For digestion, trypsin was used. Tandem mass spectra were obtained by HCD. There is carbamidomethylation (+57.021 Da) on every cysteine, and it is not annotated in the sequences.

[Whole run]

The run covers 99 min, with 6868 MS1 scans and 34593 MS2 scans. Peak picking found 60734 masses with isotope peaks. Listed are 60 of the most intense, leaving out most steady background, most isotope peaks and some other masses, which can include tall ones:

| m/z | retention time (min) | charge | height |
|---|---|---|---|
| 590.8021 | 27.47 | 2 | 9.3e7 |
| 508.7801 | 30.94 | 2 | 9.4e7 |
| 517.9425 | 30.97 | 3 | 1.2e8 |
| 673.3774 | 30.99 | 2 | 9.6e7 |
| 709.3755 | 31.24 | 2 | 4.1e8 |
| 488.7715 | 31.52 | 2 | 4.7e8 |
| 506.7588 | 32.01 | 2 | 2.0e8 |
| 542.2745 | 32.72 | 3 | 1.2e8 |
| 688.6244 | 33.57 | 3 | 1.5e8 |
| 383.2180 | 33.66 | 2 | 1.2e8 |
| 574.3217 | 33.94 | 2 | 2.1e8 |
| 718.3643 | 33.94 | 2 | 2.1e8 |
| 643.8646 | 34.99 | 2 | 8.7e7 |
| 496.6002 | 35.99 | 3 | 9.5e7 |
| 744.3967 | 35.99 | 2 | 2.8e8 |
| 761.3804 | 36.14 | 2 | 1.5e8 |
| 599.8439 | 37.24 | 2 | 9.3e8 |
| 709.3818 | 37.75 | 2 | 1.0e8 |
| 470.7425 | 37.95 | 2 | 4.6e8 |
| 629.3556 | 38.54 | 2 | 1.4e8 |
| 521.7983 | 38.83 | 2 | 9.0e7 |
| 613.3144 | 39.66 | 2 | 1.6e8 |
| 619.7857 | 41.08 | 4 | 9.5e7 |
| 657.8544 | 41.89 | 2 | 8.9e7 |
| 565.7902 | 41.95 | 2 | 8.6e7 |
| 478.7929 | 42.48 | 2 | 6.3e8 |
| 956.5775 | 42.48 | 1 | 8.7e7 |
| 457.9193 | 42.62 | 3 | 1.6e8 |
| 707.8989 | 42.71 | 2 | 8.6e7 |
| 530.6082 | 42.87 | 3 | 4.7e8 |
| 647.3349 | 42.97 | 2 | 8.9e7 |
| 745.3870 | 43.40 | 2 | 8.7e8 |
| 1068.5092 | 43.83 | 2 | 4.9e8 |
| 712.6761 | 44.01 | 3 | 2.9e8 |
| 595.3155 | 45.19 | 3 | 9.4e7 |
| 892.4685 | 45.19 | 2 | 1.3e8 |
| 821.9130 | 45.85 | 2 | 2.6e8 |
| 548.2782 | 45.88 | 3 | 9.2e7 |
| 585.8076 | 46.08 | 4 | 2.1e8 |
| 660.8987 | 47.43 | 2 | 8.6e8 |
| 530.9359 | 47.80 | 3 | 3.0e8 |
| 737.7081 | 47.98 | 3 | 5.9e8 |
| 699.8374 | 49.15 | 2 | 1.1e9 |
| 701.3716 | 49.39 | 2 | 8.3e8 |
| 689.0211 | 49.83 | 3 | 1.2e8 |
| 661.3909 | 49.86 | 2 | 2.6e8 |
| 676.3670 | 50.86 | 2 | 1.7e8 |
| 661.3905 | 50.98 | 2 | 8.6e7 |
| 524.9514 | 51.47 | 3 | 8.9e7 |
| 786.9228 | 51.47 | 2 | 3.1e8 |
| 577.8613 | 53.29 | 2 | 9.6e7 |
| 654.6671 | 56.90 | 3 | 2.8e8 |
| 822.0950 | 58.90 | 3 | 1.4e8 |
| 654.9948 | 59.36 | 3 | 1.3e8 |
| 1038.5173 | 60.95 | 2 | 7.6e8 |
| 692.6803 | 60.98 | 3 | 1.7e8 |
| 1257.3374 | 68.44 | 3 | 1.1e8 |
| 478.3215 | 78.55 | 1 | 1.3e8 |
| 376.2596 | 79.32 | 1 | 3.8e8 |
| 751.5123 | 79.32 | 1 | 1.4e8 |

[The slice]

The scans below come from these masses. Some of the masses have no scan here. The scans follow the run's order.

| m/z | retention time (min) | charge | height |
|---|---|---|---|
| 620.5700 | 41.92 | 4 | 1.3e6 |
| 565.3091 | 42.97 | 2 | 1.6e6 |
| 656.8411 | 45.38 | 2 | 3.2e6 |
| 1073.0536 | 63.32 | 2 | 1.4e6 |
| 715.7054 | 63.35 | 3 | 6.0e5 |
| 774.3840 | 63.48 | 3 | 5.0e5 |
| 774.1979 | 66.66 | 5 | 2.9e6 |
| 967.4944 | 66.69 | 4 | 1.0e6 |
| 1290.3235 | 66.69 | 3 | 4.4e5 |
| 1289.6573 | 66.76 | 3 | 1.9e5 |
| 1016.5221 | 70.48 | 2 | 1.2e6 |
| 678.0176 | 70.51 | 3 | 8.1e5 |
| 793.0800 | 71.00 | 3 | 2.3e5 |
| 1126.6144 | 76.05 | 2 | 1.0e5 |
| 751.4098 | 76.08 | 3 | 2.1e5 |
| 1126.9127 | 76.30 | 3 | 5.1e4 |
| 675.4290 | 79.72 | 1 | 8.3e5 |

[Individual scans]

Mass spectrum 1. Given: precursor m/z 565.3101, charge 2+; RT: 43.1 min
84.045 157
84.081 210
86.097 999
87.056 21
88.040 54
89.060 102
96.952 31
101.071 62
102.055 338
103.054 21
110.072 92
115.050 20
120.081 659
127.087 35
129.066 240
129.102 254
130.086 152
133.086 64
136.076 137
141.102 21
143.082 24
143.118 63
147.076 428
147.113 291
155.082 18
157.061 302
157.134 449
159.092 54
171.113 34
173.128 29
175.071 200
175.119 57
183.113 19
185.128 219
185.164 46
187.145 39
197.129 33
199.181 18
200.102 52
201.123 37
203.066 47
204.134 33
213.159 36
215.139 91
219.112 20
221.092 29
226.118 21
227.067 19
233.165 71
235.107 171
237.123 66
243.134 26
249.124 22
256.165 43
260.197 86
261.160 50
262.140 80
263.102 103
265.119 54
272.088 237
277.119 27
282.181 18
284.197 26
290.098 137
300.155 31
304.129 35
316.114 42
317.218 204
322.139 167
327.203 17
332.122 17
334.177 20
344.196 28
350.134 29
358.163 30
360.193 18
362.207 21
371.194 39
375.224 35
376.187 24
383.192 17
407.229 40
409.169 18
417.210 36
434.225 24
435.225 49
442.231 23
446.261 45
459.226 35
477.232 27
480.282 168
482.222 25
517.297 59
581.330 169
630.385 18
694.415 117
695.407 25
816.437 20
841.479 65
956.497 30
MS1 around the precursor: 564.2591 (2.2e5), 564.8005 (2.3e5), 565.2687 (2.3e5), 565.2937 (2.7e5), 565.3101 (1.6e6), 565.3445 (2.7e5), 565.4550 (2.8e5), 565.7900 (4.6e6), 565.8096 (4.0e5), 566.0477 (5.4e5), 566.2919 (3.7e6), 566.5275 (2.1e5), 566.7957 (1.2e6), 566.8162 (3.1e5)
Putative peptide: ALEDAIAAIDK (99%)
Peak identities: imm. E-18 at 84.045 | imm. K-17 at 84.081 | imm. L/I at 86.097 | imm. D at 88.040 | imm. E at 102.055 | y1-18 at 129.102 | y1-17 at 130.086 | y1 at 147.113 | a2 at 157.134 | b2 at 185.128 | internal AIA at 256.165 | y2 at 262.140 | internal DAI at 300.155 | internal EDA at 316.114 | internal AIAA at 327.203 | internal LED at 358.163 | internal DAIA at 371.194 | y3 at 375.224 | y4 at 446.261 | b5-18 at 482.222 | y5 at 517.297 | y6 at 630.385
Another precursor seems to contribute: SSDFLTYGLK [z=2] - b2 at 175.071 | y2 at 260.197 | b3 at 290.098 | y3 at 317.218 | y4 at 480.282 | y5 at 581.330 | y6 at 694.415 | y7 at 841.479

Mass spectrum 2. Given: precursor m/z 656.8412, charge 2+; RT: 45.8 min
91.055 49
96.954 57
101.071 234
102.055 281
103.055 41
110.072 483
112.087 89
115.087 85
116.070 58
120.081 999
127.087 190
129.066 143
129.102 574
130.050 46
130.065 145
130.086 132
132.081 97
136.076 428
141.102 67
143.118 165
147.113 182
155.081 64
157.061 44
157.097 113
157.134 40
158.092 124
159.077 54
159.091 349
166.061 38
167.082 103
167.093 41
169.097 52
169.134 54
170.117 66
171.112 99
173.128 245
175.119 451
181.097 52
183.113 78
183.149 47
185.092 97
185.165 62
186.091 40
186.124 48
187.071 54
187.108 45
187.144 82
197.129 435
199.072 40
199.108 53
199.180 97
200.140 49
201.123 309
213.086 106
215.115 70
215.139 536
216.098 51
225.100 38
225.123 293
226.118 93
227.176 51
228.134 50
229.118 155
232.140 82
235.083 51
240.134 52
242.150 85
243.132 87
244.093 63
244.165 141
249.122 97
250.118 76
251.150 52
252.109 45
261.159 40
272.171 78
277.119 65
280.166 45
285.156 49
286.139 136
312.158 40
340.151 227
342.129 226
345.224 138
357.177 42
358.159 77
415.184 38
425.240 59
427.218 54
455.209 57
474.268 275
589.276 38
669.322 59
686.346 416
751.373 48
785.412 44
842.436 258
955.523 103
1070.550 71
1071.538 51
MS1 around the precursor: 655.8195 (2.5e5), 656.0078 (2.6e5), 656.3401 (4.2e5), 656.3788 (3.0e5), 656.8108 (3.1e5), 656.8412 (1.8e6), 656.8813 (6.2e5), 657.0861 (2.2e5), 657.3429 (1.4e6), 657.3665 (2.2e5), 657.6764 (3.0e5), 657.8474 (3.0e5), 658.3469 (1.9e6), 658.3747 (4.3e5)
Putative peptide: EIDIGVPDEIGR (95%)
Peak identities: a1 at 102.055 | imm. R-17 at 112.087 | y1-17 at 158.092 | y1 at 175.119 | y2-17 at 215.115 | a2 at 215.139 | b2-18 at 225.123 | y2 at 232.140 | b2 at 243.132 | internal DIG at 286.139 | internal VPD at 312.158 | b3-18 at 340.151 | internal PDE at 342.129 | y3 at 345.224 | b3 at 358.159 | internal DEIG at 415.184 | y4 at 474.268 | y6-17 at 669.322 | y6 at 686.346 | y7 at 785.412 | y8 at 842.436 | y9 at 955.523 | y10 at 1070.550

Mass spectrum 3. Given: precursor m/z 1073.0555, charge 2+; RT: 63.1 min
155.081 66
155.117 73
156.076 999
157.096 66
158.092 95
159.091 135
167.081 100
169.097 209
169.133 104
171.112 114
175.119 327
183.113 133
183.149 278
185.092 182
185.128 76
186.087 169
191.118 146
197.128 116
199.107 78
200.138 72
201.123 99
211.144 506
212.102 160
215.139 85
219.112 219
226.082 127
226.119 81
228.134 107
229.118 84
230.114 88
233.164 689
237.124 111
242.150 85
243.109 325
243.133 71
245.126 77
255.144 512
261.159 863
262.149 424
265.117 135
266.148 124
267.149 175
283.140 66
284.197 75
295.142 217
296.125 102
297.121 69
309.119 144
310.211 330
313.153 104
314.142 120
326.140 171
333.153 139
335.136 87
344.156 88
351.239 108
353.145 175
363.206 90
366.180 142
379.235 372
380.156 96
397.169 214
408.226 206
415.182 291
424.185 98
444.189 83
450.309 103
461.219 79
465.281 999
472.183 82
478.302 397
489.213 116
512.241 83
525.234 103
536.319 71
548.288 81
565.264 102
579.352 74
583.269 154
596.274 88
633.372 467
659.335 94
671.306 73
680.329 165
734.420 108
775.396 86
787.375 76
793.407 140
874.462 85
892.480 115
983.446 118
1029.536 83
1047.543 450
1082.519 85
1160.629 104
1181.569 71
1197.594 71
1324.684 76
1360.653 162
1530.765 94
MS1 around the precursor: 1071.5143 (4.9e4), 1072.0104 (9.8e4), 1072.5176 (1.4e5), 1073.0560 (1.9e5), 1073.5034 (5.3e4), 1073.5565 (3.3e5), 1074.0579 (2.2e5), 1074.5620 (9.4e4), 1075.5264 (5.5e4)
Putative peptide: IFFANQTYLPSETPAPLVH (99%)
Peak identities: y1 at 156.076 | a2 at 233.164 | y2 at 255.144 | b2 at 261.159 | internal PAP at 266.148 | internal PLV at 310.211 | internal FAN at 333.153 | internal NQT at 344.156 | internal FFA at 366.180 | internal PAPL at 379.235 | b3 at 408.226 | internal PSET at 415.182 | y4 at 465.281 | internal PAPLV at 478.302 | y5 at 536.319 | internal PSETPA at 583.269 | y6 at 633.372 | y7 at 734.420 | y10-18 at 1029.536 | y10 at 1047.543 | y11 at 1160.629

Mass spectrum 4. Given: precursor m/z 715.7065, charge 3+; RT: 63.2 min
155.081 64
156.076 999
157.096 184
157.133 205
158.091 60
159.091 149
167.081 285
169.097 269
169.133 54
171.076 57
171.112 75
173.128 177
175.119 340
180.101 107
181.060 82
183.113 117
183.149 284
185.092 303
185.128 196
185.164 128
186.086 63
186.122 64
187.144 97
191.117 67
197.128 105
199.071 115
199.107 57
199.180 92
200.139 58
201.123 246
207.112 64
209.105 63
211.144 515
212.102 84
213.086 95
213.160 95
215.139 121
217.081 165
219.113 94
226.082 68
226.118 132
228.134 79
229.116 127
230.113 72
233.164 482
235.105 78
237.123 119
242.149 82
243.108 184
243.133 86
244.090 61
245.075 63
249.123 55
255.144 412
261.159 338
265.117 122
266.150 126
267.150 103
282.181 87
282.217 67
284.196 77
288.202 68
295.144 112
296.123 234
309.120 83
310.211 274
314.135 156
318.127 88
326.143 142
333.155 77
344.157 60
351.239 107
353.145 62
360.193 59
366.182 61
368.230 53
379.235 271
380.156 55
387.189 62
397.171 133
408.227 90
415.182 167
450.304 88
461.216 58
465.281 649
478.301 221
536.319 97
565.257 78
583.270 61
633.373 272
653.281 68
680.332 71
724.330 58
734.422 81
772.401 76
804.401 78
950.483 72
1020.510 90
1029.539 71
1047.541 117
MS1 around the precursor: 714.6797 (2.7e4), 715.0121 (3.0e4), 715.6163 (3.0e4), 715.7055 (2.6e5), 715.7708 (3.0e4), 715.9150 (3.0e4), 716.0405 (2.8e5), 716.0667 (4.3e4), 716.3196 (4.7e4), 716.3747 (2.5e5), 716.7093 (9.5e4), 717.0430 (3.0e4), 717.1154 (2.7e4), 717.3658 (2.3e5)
Same neutral mass as scan 3, in a different charge state and at about the same time. Recurring here: scan 3's b3, y1, y2, y4, y5, y6, y7 and y10.
Putative peptide: IFFANQTYLPSETPAPLVH (99%)
Peak identities: y1 at 156.076 | a2 at 233.164 | y2 at 255.144 | b2 at 261.159 | internal PAP at 266.150 | internal APL at 282.181 | internal PSE-18 at 296.123 | internal PLV at 310.211 | internal PSE at 314.135 | internal SET at 318.127 | internal NQT-18 at 326.143 | internal FAN at 333.155 | internal NQT at 344.157 | internal FFA at 366.182 | y3 at 368.230 | internal PAPL at 379.235 | b3 at 408.227 | internal PSET at 415.182 | internal FANQ at 461.216 | y4 at 465.281 | internal PAPLV at 478.301 | y5 at 536.319 | internal PSETPA at 583.270 | y6 at 633.373 | y7 at 734.422 | b7-18 at 804.401 | y9 at 950.483 | y10-18 at 1029.539 | y10 at 1047.541

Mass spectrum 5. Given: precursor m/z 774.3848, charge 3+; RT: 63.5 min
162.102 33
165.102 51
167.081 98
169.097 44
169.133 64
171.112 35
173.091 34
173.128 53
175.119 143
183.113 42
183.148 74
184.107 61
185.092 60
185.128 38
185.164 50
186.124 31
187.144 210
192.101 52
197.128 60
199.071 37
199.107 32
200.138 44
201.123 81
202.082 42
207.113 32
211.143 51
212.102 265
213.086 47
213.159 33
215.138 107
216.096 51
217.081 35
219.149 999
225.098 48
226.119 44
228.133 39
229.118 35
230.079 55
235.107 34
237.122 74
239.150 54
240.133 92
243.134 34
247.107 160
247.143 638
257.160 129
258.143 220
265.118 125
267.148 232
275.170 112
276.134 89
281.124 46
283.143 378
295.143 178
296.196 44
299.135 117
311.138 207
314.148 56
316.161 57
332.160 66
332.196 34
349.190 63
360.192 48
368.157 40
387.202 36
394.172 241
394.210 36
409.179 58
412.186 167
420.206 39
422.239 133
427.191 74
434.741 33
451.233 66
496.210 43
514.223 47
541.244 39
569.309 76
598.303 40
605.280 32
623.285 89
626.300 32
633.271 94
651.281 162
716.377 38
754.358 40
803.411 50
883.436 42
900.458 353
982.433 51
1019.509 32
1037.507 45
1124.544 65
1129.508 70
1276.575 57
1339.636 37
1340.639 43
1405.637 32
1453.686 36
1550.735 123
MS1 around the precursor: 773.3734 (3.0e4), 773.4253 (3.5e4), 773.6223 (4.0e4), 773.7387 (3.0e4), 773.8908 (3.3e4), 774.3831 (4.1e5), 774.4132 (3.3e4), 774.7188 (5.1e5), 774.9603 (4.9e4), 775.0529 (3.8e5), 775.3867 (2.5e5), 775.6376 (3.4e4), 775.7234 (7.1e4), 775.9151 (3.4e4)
Putative peptide: VFFYTLPNSQSHPSFFFQK (99%)
Peak identities: a2 at 219.149 | b2 at 247.143 | y2-18 at 257.160 | y2-17 at 258.143 | y2 at 275.170 | internal PNS-18 at 281.124 | internal PNS at 299.135 | internal PSF-18 at 314.148 | internal PSF at 332.160 | internal FYT-18 at 394.172 | b3 at 394.210 | internal SHPS at 409.179 | internal FYT at 412.186 | y3 at 422.239 | internal PNSQ at 427.191 | internal PNSQS at 514.223 | y4 at 569.309 | internal PSFFF at 626.300 | internal PNSQSH at 651.281 | y5 at 716.377 | internal PSFFFQ at 754.358 | y6 at 803.411 | y7-17 at 883.436 | y7 at 900.458 | y8-18 at 1019.509 | y8 at 1037.507 | y9 at 1124.544 | y11 at 1339.636 | y11 M+1 at 1340.639 | y12 at 1453.686 | y13 at 1550.735

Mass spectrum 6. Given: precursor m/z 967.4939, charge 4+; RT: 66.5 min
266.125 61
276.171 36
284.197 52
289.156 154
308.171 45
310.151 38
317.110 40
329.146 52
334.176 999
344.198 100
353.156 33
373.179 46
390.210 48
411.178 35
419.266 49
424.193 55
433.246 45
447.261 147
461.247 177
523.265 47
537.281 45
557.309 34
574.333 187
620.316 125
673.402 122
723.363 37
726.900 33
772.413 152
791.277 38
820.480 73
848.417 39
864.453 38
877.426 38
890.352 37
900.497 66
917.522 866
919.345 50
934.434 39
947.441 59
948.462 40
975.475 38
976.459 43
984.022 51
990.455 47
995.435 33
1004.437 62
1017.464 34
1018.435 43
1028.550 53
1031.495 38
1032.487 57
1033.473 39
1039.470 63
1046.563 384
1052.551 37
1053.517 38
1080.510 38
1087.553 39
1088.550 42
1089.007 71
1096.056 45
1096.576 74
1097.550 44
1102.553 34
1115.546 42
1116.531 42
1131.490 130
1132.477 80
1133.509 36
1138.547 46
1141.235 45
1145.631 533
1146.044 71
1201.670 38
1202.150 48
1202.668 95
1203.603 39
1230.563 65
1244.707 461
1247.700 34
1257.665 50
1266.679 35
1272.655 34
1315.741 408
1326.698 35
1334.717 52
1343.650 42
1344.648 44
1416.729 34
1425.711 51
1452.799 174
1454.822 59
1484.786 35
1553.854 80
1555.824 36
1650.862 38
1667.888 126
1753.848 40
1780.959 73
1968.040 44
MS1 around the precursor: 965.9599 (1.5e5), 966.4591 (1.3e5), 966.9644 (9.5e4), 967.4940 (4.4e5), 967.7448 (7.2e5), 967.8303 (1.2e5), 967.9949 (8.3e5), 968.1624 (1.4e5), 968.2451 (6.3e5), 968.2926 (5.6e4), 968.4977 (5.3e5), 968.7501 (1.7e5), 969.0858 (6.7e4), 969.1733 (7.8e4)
Putative peptide: AYVIVNDSCYHQLVTHWLNTHAVVEPFVIATNR (99%)
Peak identities: internal HQ at 266.125 | internal VIA at 284.197 | internal HAV at 308.171 | internal THA at 310.151 | internal NDS at 317.110 | internal VND at 329.146 | b3 at 334.176 | internal PFV at 344.198 | internal NTH at 353.156 | y3-17 at 373.179 | y3 at 390.210 | a4 at 419.266 | internal NTHA at 424.193 | b4 at 447.261 | y4 at 461.247 | y5-17 at 557.309 | y5 at 574.333 | y6 at 673.402 | y13^2 at 726.900 | y7 at 820.480 | y8-17 at 900.497 | y8 at 917.522 | y17^2 at 984.022 | y9-18 at 1028.550 | y9 at 1046.563 | y18^2 at 1052.551 | y10 at 1145.631 | y11 at 1244.707 | y12 at 1315.741 | y13 at 1452.799 | y14 at 1553.854 | y15-17 at 1650.862 | y15 at 1667.888 | y16 at 1780.959

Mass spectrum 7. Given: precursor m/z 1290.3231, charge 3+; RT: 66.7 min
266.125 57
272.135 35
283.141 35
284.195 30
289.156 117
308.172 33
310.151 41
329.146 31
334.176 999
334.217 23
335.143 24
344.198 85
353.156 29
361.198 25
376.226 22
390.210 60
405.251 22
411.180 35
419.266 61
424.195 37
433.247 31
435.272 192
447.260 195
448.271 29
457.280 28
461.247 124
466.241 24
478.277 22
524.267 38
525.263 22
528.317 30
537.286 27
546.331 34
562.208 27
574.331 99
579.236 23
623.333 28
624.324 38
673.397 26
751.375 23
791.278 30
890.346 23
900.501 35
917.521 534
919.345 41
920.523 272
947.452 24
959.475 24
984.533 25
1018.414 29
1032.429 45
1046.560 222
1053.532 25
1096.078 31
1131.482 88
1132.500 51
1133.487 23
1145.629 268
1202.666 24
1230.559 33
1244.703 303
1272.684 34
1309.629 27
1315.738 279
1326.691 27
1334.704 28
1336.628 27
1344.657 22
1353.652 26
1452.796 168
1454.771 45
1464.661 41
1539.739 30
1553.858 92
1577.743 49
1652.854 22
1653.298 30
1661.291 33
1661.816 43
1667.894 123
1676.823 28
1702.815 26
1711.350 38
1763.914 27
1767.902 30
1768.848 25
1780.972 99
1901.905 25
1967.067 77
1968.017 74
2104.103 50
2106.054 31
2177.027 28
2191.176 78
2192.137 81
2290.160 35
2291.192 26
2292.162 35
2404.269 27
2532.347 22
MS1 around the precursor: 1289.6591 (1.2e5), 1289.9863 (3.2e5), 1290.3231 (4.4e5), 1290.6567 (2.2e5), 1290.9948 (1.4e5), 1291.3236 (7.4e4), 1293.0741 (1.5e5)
Putative peptide: AYVIVN(+0.98)DSCYHQLVTHWLNTHAVVEPFVIATNR via the M+1 peak (45%) / AYVIVNDSCYHQLVTHWLNTHAVVEPFVIATNR via the M+2 peak (30%) / AYVIVNDSCYHQ(+0.98)LVTHWLNTHAVVEPFVIATNR via the M+1 peak (15%)
The extra dalton could be deamidation or an isotope peak.
Peak identities (first sequence): internal HQ at 266.125 | y2-17 at 272.135 | internal VIA at 284.195 | internal HAV at 308.172 | internal THA at 310.151 | b3 at 334.176 | internal PFV at 344.198 | internal NTH at 353.156 | internal YVI at 376.226 | y3 at 390.210 | a4 at 419.266 | internal NTHA at 424.195 | b4 at 447.260 | internal PFVI at 457.280 | y4 at 461.247 | internal LNTH at 466.241 | internal HQLV at 478.277 | b5-18 at 528.317 | b5 at 546.331 | y5 at 574.331 | y6 at 673.397 | y8-17 at 900.501 | y8 at 917.521 | y9 at 1046.560 | y10 at 1145.629 | y11 at 1244.703 | y12 at 1315.738 | b23-17^2 at 1353.652 | y13 at 1452.796 | y14 at 1553.858 | y28-17^2 at 1653.298 | y28^2 at 1661.816 | y15 at 1667.894 | y29-17^2 at 1702.815 | y29^2 at 1711.350 | y16-17 at 1763.914 | y30^2 at 1767.902 | y16 at 1780.972 | b16 at 1901.905 | y17 at 1967.067 | y18 at 2104.103

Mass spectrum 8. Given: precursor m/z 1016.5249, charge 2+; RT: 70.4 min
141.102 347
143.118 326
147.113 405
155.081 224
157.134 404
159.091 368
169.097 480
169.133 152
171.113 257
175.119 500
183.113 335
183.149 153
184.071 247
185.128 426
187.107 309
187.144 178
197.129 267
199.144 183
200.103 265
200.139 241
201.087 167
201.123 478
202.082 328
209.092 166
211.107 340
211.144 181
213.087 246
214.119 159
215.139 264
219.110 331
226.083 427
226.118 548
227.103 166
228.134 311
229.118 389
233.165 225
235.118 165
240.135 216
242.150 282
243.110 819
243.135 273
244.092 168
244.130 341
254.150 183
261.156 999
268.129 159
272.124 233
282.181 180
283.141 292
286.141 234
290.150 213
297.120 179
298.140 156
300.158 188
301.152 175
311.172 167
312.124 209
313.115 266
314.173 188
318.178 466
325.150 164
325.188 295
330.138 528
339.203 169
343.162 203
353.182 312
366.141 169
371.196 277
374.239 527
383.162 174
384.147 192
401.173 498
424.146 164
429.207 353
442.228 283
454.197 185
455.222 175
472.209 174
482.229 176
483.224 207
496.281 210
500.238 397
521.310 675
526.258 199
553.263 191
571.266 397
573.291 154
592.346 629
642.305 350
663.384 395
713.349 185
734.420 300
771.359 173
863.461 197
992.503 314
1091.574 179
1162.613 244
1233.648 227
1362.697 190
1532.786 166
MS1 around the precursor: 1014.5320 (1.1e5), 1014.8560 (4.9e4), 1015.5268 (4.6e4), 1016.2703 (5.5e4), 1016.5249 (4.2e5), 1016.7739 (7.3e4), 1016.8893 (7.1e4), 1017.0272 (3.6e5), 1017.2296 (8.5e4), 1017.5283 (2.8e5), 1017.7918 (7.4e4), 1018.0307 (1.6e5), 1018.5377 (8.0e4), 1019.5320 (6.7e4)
Putative peptide: VSNQAGLEAAVEEAAAFLNK (99%)
Peak identities: y1 at 147.113 | b2-18 at 169.097 | b2 at 187.107 | internal AAA at 214.119 | internal AGL at 242.150 | y2-17 at 244.130 | y2 at 261.156 | internal EAA at 272.124 | b3-18 at 283.141 | internal AAF at 290.150 | internal GLE at 300.158 | b3 at 301.152 | internal LEA at 314.173 | internal SNQ at 330.138 | internal EAAA at 343.162 | y3 at 374.239 | b4 at 429.207 | b5-17 at 483.224 | y4 at 521.310 | y11-17^2 at 573.291 | y5 at 592.346 | y6 at 663.384 | y7 at 734.420 | y8 at 863.461 | y9 at 992.503 | y10 at 1091.574 | y11 at 1162.613 | y12 at 1233.648 | y13 at 1362.697 | y15 at 1532.786

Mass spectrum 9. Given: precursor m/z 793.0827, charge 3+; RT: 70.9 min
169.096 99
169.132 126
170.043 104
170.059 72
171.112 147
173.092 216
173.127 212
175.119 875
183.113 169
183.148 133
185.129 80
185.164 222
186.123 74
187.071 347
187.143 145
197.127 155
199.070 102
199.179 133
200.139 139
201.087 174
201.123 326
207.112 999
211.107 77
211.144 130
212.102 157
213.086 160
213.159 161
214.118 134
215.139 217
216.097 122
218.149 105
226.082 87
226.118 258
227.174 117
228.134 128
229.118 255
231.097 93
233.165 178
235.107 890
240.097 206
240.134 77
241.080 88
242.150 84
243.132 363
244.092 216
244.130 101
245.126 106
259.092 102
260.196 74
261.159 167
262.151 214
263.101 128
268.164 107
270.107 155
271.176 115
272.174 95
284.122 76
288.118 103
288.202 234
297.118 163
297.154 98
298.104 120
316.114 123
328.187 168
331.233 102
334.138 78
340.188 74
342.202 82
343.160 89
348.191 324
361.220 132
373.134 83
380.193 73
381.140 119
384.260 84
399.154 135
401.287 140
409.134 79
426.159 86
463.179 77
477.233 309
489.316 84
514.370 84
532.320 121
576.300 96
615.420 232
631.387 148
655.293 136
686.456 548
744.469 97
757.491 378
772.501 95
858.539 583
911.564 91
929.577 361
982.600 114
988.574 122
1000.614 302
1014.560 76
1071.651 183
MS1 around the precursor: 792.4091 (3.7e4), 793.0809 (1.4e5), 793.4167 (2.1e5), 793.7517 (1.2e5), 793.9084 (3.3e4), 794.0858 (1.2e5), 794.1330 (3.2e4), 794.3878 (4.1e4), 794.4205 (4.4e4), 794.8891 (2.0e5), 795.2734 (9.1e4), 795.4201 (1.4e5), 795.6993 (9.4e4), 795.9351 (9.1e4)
Putative peptide: SFIEVNEEGTEAAAATAATILLR (99%)
Peak identities: y1 at 175.119 | a2 at 207.112 | internal AAA at 214.118 | internal AAT-18 at 226.118 | b2 at 235.107 | internal AAT at 244.130 | internal EGT-18 at 270.107 | y2-17 at 271.176 | internal EGT at 288.118 | y2 at 288.202 | internal EEG-18 at 298.104 | internal EEG at 316.114 | internal IEV at 342.202 | internal EVN at 343.160 | b3 at 348.191 | internal NEE at 373.134 | y3-17 at 384.260 | y3 at 401.287 | b4 at 477.233 | y4 at 514.370 | b5 at 576.300 | y5 at 615.420 | y6 at 686.456 | y7 at 757.491 | y8 at 858.539 | y9-18 at 911.564 | y9 at 929.577 | y10-18 at 982.600 | y10 at 1000.614 | y11 at 1071.651

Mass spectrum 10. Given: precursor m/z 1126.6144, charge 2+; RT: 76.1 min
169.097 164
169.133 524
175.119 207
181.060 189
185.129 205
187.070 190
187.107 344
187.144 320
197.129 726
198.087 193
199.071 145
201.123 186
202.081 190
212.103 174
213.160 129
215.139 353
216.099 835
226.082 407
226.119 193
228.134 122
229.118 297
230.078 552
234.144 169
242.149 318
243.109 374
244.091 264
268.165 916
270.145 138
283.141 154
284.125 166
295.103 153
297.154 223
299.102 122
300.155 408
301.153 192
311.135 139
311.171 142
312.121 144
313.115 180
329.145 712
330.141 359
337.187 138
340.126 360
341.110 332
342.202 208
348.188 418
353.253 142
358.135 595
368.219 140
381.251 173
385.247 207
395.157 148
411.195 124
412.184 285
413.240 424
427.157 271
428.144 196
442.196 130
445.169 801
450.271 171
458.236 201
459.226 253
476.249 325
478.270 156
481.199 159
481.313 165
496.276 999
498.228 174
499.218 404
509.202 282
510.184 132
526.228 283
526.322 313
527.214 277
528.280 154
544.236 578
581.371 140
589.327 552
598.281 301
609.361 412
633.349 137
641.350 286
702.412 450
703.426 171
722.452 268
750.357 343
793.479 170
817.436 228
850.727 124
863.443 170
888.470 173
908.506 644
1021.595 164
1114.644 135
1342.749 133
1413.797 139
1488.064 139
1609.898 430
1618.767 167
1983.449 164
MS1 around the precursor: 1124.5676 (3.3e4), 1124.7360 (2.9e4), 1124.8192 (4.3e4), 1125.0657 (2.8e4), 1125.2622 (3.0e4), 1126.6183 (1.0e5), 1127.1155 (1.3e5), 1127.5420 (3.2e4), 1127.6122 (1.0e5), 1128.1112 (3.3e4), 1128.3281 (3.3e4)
Putative peptide: VSQNDVPVALDILADILQNSK (99%)
Peak identities: b2-18 at 169.097 | b2 at 187.107 | y2 at 234.144 | internal PVA at 268.165 | b3-18 at 297.154 | internal ALD at 300.155 | internal NDV at 329.145 | internal SQN at 330.141 | internal LDI at 342.202 | y3 at 348.188 | internal QND at 358.135 | internal PVAL at 381.251 | b4-18 at 411.195 | b4-17 at 412.184 | internal ALDI at 413.240 | internal SQND at 445.169 | y4-18 at 458.236 | y4-17 at 459.226 | y4 at 476.249 | internal PVALD at 496.276 | b5-18 at 526.228 | b5-17 at 527.214 | b5 at 544.236 | y5 at 589.327 | internal PVALDI at 609.361 | y6 at 702.412 | y7 at 817.436 | y8 at 888.470 | y10 at 1114.644 | y12 at 1342.749 | y13 at 1413.797 | y15 at 1609.898

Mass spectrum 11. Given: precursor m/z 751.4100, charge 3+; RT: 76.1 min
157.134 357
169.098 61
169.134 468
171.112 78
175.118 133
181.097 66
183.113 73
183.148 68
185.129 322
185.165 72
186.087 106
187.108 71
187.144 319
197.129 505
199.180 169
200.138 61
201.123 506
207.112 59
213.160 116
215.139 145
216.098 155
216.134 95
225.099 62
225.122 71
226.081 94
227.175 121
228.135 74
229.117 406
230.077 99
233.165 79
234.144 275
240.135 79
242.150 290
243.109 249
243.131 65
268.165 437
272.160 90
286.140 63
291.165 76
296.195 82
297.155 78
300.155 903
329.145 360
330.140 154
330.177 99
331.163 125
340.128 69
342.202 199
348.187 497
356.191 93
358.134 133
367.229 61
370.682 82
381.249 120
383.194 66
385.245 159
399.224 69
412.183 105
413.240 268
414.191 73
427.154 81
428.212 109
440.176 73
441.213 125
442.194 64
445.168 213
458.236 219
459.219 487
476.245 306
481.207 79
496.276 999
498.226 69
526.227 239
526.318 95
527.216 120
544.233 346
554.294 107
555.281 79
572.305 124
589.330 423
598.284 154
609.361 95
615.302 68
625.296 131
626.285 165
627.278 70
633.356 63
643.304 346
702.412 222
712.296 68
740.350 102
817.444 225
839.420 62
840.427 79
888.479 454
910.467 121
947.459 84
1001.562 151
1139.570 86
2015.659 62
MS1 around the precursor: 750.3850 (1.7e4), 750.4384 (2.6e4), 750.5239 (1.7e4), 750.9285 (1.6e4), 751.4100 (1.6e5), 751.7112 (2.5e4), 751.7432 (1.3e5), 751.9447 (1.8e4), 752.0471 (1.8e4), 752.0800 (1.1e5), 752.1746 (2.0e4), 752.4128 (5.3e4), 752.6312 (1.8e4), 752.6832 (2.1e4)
Same neutral mass as scan 10, in a different charge state and at about the same time. Recurring here: that scan's b5, y2, y3, y4, y5, y6, y7 and y8.
Putative peptide: VSQNDVPVALDILADILQNSK (99%)
Peak identities: b2-18 at 169.098 | b2 at 187.108 | y2-18 at 216.134 | y2 at 234.144 | internal PVA at 268.165 | internal VPV at 296.195 | b3-18 at 297.155 | internal ALD at 300.155 | internal NDV at 329.145 | internal SQN at 330.140 | y3-18 at 330.177 | y3-17 at 331.163 | internal LDI at 342.202 | y3 at 348.187 | internal LQN at 356.191 | internal QND at 358.134 | internal PVAL at 381.249 | internal VALD at 399.224 | b4-17 at 412.183 | internal ALDI at 413.240 | internal SQND at 445.168 | y4-18 at 458.236 | y4-17 at 459.219 | y4 at 476.245 | internal PVALD at 496.276 | b5-18 at 526.227 | b5-17 at 527.216 | b5 at 544.233 | y5-17 at 572.305 | y5 at 589.330 | internal PVALDI at 609.361 | b6-18 at 625.296 | b6-17 at 626.285 | b6 at 643.304 | y6 at 702.412 | b7 at 740.350 | y7 at 817.444 | b8 at 839.420 | y8 at 888.479 | b9 at 910.467 | y9 at 1001.562

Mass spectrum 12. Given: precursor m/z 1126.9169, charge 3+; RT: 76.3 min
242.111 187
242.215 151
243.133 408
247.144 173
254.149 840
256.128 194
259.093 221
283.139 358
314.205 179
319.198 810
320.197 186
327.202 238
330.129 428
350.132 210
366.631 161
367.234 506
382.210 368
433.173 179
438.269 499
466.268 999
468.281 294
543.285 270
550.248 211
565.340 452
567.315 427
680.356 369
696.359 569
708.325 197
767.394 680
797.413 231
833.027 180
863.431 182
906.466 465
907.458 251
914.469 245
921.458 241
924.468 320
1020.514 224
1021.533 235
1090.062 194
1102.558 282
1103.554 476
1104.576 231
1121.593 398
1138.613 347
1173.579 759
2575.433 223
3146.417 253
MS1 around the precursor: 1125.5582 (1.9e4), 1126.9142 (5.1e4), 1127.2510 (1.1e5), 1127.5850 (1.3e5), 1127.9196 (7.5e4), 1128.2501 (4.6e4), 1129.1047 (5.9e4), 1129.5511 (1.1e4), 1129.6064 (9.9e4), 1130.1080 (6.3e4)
Putative peptide: ELVNSPANVLTPGVLAEEASTIASTFSDVFTAK (90%)
Peak identities: b2 at 243.133 | internal VF at 247.144 | internal PGV at 254.149 | internal SPA at 256.128 | internal EE at 259.093 | internal PAN at 283.139 | a3 at 314.205 | y3 at 319.198 | internal LVN at 327.202 | internal AEE at 330.129 | internal PGVL at 367.234 | internal PANV at 382.210 | internal PGVLA at 438.269 | y4 at 466.268 | b5 at 543.285 | y5 at 565.340 | internal PGVLAE at 567.315 | y6 at 680.356 | y7 at 767.394 | b9-18 at 906.466 | b9-17 at 907.458 | y8 at 914.469 | b9 at 924.468 | y10 at 1102.558 | b11-17 at 1121.593 | b11 at 1138.613 | y11 at 1173.579

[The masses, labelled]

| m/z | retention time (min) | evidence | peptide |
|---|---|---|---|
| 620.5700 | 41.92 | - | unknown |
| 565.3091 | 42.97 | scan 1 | ALEDAIAAIDK |
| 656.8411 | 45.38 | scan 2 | EIDIGVPDEIGR |
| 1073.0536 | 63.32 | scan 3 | IFFANQTYLPSETPAPLVH |
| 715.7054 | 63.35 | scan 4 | IFFANQTYLPSETPAPLVH |
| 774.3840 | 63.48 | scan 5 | VFFYTLPNSQSHPSFFFQK |
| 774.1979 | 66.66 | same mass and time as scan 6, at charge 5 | AYVIVNDSCYHQLVTHWLNTHAVVEPFVIATNR |
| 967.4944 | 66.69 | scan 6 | AYVIVNDSCYHQLVTHWLNTHAVVEPFVIATNR |
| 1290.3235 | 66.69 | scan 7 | AYVIVN(+0.98)DSCYHQLVTHWLNTHAVVEPFVIATNR via the M+1 peak (uncertain) |
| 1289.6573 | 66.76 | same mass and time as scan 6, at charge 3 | AYVIVNDSCYHQLVTHWLNTHAVVEPFVIATNR |
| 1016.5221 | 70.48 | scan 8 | VSNQAGLEAAVEEAAAFLNK |
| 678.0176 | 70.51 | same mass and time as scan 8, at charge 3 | VSNQAGLEAAVEEAAAFLNK |
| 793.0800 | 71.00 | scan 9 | SFIEVNEEGTEAAAATAATILLR |
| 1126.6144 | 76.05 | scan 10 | VSQNDVPVALDILADILQNSK |
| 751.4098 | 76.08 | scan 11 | VSQNDVPVALDILADILQNSK |
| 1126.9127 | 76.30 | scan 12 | ELVNSPANVLTPGVLAEEASTIASTFSDVFTAK |
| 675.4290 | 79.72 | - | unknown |